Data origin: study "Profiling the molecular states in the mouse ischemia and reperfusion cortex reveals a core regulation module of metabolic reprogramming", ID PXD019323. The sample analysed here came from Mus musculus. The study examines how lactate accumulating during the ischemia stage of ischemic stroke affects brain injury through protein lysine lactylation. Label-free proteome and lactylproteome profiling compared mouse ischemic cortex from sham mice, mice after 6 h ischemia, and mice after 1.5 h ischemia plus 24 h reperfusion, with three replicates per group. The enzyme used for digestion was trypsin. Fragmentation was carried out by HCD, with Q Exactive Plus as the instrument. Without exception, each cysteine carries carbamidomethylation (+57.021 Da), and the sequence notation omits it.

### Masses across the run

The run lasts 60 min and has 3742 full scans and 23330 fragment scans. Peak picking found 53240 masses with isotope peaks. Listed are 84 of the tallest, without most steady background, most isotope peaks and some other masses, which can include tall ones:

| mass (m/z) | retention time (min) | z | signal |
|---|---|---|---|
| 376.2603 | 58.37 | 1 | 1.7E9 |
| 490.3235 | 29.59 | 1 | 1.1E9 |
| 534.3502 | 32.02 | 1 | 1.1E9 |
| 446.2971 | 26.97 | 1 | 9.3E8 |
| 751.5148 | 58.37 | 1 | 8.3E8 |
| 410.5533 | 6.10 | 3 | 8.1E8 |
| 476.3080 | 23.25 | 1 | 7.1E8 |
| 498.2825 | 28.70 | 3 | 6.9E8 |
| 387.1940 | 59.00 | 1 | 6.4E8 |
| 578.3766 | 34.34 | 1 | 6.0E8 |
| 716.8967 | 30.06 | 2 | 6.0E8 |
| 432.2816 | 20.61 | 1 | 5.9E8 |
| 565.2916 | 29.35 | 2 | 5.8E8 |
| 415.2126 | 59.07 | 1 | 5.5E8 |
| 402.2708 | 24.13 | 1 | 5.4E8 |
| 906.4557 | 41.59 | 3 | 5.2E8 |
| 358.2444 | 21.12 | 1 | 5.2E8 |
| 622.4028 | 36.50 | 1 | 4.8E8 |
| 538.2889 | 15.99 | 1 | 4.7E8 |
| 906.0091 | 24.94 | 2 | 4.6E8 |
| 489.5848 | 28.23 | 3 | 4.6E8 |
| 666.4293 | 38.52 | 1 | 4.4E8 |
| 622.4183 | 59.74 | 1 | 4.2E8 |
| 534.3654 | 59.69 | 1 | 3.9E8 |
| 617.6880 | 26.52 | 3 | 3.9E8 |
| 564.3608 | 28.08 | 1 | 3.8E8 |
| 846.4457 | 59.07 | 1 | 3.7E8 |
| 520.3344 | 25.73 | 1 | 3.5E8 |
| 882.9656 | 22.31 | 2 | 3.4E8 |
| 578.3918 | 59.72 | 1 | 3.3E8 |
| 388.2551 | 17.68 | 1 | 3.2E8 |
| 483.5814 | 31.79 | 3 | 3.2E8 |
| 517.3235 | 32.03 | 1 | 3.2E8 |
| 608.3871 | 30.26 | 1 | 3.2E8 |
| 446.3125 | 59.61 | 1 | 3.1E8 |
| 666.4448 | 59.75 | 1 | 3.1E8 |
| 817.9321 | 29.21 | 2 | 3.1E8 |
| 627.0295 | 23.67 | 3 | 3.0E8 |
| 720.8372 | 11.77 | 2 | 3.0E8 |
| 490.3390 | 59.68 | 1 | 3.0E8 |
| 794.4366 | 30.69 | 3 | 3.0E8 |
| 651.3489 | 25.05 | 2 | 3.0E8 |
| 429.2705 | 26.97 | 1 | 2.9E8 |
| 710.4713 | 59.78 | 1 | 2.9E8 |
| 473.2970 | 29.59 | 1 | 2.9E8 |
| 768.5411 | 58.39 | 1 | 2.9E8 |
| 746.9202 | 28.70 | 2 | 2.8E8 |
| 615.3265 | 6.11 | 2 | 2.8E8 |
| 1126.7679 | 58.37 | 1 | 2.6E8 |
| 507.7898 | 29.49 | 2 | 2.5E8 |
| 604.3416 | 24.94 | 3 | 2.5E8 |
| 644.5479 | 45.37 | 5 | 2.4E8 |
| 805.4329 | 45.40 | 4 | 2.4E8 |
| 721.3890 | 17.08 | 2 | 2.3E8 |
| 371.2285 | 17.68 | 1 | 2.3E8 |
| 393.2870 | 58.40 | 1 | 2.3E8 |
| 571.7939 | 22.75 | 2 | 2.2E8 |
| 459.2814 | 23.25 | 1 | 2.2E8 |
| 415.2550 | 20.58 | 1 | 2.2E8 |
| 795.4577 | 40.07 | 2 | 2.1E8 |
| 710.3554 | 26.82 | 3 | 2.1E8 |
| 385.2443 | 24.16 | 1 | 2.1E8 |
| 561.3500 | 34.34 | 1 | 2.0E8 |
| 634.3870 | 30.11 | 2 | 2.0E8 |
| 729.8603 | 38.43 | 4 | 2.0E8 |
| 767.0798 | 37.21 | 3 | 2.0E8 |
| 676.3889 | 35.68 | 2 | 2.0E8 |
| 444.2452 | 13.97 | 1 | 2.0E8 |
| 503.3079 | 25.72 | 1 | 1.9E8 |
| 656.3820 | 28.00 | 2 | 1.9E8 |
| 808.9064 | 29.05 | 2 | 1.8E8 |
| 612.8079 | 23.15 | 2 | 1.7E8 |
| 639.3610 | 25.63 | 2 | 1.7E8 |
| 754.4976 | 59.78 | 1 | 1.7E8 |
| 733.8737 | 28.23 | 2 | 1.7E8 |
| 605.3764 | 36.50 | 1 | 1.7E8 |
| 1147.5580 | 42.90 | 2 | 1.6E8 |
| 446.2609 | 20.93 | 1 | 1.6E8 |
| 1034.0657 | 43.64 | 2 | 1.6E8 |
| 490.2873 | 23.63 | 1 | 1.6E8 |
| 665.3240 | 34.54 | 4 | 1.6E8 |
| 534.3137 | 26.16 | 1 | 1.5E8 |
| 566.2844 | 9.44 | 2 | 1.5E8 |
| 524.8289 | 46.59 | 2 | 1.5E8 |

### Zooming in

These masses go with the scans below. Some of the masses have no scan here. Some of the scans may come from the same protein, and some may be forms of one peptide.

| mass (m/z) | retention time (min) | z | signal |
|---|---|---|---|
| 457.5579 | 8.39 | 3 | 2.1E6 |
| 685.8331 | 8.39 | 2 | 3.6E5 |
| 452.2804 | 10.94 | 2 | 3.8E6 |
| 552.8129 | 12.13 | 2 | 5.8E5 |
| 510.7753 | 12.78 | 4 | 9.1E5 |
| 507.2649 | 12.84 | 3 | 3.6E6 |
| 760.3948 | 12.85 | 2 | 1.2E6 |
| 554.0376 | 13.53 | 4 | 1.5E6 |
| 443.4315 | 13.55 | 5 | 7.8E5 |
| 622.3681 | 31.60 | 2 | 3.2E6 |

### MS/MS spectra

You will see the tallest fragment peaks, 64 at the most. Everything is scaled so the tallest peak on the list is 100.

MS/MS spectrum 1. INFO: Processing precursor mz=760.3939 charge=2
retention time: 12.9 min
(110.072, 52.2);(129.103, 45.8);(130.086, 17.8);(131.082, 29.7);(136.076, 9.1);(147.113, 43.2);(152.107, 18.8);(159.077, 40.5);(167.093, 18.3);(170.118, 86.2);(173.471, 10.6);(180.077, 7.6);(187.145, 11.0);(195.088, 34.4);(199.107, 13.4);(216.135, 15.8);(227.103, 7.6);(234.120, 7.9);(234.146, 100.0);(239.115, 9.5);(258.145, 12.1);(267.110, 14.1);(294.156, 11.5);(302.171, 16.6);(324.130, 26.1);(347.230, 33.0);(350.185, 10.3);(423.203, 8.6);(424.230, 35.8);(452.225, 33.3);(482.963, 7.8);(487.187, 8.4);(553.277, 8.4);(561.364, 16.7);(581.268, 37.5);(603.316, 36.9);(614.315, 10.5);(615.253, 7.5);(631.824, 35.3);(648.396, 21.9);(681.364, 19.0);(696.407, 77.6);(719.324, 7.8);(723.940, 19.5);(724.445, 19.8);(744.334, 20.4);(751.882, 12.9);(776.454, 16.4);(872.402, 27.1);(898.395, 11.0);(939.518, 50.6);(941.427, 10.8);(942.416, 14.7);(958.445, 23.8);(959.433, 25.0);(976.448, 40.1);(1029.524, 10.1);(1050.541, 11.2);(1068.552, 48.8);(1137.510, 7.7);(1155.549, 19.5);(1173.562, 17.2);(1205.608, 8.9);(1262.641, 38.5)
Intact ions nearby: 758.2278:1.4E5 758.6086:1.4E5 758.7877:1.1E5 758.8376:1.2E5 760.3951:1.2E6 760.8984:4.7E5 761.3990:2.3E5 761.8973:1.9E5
Assignments:
- 147.11: y1
- 234.15: y2
- 347.23: y3
- 561.36: y4
- 648.40: y5
- 776.45: y6
- 939.52: y7
- 1068.55: y8
- 1205.61: y9
- 603.32: y9++
- 1262.64: y10
- 631.82: y10++
- 681.36: y11++
- 159.08: b2
- 258.15: b3
- 452.23: b5
- 581.27: b6
- 744.33: b7
- 872.40: b8
- 959.43: b9
- 1173.56: b10
- 129.10: y1-H2O
- 130.09: y1-NH3
- 216.14: y2-H2O
- 1050.54: y8-H2O
- 941.43: b9-H2O
- 1155.55: b10-H2O
- 131.08: a2
- 424.23: a5
- 553.28: a6
- 751.88: precursor-NH3++
- 167.09: internal-GH-CO
- 195.09: internal-GH
- 239.12: internal-HE-CO
- 267.11: internal-HE
- 294.16: internal-VGH
- 302.17: internal-SK(hib)
- 324.13: internal-GHE
- 423.20: internal-VGHE
- 110.07: H immonium
- 136.08: Y immonium
Candidates, best first:
* SAVGHEYQSK(hib)LSK (0.90)

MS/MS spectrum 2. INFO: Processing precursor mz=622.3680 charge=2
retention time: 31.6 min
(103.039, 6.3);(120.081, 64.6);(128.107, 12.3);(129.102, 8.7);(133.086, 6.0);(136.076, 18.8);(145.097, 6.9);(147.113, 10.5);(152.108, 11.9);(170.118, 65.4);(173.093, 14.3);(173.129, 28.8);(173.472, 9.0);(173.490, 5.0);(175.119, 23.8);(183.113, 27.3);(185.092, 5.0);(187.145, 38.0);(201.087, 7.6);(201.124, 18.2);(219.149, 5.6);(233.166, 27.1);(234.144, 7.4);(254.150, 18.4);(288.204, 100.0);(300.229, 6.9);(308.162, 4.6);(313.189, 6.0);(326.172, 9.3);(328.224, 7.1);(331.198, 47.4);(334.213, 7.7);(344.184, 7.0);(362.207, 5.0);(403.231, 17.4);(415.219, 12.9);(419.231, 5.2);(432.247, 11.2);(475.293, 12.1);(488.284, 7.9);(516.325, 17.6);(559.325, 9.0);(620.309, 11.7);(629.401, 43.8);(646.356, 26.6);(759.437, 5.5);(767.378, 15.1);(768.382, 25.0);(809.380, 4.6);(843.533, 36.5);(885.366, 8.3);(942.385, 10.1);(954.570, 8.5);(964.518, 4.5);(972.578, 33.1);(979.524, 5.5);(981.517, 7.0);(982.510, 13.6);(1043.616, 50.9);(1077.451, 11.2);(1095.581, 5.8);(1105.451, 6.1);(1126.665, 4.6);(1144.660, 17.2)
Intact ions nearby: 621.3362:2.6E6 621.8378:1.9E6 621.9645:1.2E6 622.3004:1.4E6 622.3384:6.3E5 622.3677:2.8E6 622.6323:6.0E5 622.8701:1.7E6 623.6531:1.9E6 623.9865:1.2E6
Assignments:
- 175.12: y1
- 288.20: y2
- 403.23: y3
- 629.40: y5
- 843.53: y6
- 972.58: y7
- 1043.62: y8
- 1144.66: y9
- 201.12: b2
- 954.57: y7-H2O
- 183.11: b2-H2O
- 254.15: b3-H2O
- 173.13: a2
- 415.22: internal-AEK(hib)
Candidates, best first:
* VTAEK(hib)LIDLR (0.90)

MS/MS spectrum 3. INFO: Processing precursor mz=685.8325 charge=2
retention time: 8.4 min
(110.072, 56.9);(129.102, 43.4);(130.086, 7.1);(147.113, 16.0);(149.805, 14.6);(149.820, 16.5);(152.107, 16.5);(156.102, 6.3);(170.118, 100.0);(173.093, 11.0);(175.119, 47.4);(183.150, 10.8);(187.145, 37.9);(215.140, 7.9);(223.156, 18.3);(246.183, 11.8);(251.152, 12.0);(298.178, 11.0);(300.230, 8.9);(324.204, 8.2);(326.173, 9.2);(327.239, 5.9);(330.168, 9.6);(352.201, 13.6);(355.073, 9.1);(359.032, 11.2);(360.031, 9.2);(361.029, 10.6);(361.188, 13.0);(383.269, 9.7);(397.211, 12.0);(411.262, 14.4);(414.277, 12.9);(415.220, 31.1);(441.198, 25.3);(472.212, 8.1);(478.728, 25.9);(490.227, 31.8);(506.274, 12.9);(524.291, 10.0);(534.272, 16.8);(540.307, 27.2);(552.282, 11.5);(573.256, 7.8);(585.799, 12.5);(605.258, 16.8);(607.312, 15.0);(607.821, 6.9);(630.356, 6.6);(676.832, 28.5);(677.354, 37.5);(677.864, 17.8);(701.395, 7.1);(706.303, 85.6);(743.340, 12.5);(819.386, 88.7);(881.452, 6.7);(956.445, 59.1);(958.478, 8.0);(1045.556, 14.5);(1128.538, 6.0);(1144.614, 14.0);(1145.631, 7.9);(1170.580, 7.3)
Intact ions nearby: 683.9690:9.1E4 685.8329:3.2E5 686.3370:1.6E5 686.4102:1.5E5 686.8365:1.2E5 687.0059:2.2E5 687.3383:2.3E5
Assignments:
- 175.12: y1
- 361.19: y3
- 490.23: y4
- 605.26: y5
- 706.30: y6
- 819.39: y7
- 956.45: y8
- 478.73: y8++
- 1170.58: y9
- 585.80: y9++
- 415.22: b3
- 552.28: b4
- 881.45: b7
- 472.21: y4-H2O
- 397.21: b3-H2O
- 534.27: b4-H2O
- 173.09: a2
- 676.83: precursor-H2O++
- 187.15: internal-IT-CO
- 215.14: internal-IT
- 223.16: internal-HI-CO
- 251.15: internal-HI
- 324.20: internal-K(hib)H-CO
- 330.17: internal-ITD
- 352.20: internal-K(hib)H
- 110.07: H immonium
Candidates, best first:
* EAK(hib)HITDEADR (0.90)

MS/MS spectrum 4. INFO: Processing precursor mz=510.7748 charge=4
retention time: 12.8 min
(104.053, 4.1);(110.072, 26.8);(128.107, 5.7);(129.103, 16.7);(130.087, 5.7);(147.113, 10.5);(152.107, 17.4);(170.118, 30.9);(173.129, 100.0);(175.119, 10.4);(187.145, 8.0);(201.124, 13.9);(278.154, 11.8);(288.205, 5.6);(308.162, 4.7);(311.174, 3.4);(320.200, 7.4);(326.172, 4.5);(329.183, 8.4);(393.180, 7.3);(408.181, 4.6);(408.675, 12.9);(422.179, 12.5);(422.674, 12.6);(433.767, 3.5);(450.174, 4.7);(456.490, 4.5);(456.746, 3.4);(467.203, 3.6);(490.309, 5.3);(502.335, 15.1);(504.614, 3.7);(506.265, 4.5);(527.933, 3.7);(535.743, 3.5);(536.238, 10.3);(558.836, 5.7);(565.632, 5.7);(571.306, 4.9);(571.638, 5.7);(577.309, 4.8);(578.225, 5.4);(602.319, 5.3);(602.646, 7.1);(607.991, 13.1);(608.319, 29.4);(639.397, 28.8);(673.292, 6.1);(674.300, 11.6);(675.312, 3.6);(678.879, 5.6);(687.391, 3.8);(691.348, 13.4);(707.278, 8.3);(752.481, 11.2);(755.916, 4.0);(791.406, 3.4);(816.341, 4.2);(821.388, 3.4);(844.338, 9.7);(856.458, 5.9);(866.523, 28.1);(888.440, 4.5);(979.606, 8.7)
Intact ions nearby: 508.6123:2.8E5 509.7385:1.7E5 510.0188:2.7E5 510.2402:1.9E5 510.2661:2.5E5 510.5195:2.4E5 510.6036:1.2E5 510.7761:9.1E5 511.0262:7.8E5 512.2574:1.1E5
Assignments:
- 175.12: y1
- 288.21: y2
- 502.34: y3
- 639.40: y4
- 320.20: y4++
- 752.48: y5
- 866.52: y6
- 433.77: y6++
- 979.61: y7
- 490.31: y7++
- 558.84: y8++
- 687.39: y10++
- 755.92: y11++
- 856.46: y14++
- 571.31: y14+++
- 201.12: b2
- 329.18: b3
- 678.88: y10-NH3++
- 311.17: b3-H2O
- 173.13: a2
- 110.07: H immonium
- 571.64: y14+++ M+1
Candidates, best first:
* TVQGSGHQEHINIHK(hib)LR (0.90)

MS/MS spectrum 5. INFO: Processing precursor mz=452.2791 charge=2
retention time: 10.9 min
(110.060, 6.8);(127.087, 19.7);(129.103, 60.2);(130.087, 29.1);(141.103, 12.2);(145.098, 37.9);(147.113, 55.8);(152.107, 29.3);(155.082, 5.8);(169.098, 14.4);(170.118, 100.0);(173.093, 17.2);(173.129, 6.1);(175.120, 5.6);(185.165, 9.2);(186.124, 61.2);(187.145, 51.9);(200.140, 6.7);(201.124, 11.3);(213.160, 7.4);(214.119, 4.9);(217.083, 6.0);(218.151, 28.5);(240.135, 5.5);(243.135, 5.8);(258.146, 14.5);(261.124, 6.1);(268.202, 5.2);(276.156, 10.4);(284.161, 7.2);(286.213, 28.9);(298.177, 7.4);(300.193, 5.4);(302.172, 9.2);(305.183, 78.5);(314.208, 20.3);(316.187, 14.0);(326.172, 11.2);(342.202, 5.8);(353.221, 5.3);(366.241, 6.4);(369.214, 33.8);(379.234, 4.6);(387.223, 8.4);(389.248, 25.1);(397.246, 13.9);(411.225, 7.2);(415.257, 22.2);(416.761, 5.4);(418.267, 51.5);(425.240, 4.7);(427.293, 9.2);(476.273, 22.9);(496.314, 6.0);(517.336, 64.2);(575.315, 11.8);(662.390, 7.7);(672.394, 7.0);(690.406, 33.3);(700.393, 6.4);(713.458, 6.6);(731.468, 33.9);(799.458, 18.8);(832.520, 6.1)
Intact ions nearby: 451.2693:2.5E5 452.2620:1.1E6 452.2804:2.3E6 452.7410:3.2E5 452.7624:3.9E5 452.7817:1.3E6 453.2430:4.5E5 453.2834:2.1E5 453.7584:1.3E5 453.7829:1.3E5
Assignments:
- 147.11: y1
- 276.16: y2
- 517.34: y4
- 731.47: y5
- 366.24: y5++
- 832.52: y6
- 416.76: y6++
- 173.09: b2
- 387.22: b3
- 129.10: y1-H2O
- 130.09: y1-NH3
- 258.15: y2-H2O
- 713.46: y5-H2O
- 155.08: b2-H2O
- 369.21: b3-H2O
- 145.10: a2
Candidates, best first:
* ATK(hib)LKEK (0.90)

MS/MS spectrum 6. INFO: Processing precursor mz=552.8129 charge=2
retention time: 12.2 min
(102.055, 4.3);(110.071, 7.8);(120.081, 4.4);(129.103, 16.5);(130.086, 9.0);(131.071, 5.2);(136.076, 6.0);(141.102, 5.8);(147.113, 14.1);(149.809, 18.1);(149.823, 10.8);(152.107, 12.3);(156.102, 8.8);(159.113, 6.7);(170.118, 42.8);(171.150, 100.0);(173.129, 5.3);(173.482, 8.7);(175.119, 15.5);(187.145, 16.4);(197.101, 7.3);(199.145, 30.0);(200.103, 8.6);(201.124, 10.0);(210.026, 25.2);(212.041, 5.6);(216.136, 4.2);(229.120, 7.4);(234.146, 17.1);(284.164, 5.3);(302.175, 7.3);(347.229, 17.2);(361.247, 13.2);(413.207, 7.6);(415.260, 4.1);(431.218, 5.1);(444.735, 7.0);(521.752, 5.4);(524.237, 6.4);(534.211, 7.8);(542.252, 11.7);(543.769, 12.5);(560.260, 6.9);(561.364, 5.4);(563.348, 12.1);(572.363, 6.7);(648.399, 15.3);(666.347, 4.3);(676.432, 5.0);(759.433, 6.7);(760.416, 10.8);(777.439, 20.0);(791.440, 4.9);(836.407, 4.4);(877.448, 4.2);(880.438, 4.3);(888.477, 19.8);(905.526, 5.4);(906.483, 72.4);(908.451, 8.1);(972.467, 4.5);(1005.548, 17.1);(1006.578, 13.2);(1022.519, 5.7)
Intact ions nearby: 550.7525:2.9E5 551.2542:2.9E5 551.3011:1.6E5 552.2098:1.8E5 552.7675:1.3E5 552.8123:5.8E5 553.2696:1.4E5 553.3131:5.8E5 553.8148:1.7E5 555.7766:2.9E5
Assignments:
- 147.11: y1
- 234.15: y2
- 347.23: y3
- 561.36: y4
- 648.40: y5
- 777.44: y6
- 906.48: y7
- 1005.55: y8
- 199.15: b2
- 129.10: y1-H2O
- 130.09: y1-NH3
- 216.14: y2-H2O
- 759.43: y6-H2O
- 760.42: y6-NH3
- 888.48: y7-H2O
- 444.74: y7-H2O++
- 171.15: a2
- 173.13: internal-LS-CO
- 201.12: internal-LS
- 229.12: internal-VE
- 284.16: internal-SK(hib)-H2O
- 302.18: internal-SK(hib)
- 413.21: internal-ESK(hib)-H2O
- 415.26: internal-SK(hib)L
- 431.22: internal-ESK(hib)
- 560.26: internal-EESK(hib)
- 102.06: E immonium
Candidates, best first:
* VVEESK(hib)LSK (0.90)

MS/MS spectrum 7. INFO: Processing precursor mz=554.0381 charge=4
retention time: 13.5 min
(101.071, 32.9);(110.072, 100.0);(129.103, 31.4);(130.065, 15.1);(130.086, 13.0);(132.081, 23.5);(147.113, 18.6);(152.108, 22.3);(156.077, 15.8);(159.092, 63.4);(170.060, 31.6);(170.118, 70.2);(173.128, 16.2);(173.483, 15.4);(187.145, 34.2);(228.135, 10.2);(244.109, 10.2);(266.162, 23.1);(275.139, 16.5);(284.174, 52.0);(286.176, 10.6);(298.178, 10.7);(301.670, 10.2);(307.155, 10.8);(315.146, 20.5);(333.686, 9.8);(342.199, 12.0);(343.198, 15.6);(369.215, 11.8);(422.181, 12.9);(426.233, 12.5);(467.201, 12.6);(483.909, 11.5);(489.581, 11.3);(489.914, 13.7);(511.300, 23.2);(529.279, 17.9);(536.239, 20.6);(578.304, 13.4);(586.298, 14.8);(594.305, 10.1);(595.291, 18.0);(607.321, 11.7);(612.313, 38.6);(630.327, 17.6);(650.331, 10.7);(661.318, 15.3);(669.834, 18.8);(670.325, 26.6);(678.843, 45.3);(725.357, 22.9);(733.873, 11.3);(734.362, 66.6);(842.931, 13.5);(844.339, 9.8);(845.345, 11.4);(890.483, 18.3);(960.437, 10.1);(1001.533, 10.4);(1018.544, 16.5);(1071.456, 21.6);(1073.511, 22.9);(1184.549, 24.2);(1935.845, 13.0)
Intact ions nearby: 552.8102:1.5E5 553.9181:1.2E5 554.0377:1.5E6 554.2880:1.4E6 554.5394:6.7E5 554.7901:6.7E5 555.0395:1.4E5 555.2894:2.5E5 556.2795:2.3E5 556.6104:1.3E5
Assignments:
- 147.11: y1
- 284.17: y2
- 511.30: y4
- 890.48: y7
- 1018.54: y8
- 578.30: y9++
- 650.33: y11++
- 678.84: y12++
- 842.93: y15++
- 244.11: b2
- 315.15: b3
- 529.28: b4
- 630.33: b5
- 129.10: y1-H2O
- 130.09: y1-NH3
- 266.16: y2-H2O
- 669.83: y12-H2O++
- 670.33: y12-NH3++
- 733.87: y13-H2O++
- 734.36: y13-NH3++
- 612.31: b5-H2O
- 307.16: b5-NH3++
- 228.14: internal-VQ
- 286.18: internal-AK(hib)
- 343.20: internal-GAK(hib)
- 101.07: Q immonium
- 110.07: H immonium
- 159.09: W immonium
Candidates, best first:
* WGAK(hib)TVQGSGHQEHINIHK (0.90)

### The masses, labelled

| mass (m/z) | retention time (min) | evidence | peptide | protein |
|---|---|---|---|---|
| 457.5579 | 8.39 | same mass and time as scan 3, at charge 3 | EAK(hib)HITDEADR | Tpm4 |
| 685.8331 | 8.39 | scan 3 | EAK(hib)HITDEADR | Tpm4 |
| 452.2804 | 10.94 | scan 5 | ATK(hib)LKEK | bM168F16.1 |
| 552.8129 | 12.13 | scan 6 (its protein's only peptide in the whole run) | VVEESK(hib)LSK | Slmap (rests on one peptide) |
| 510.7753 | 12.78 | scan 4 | TVQGSGHQEHINIHK(hib)LR | Cttn |
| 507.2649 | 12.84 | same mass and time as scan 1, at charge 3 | SAVGHEYQSK(hib)LSK | Cttn |
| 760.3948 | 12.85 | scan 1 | SAVGHEYQSK(hib)LSK | Cttn |
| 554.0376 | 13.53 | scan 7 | WGAK(hib)TVQGSGHQEHINIHK | Cttn |
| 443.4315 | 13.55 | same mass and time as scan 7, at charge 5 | WGAK(hib)TVQGSGHQEHINIHK | Cttn |
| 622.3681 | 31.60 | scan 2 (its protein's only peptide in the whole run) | VTAEK(hib)LIDLR | Rnf14 (rests on one peptide) |

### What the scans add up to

- Scans 1, 4 and 7: 3 peptides of Src substrate cortactin (Cttn, Q60598). These scans cover residues 39-59 and 98-110 of its 546 residues.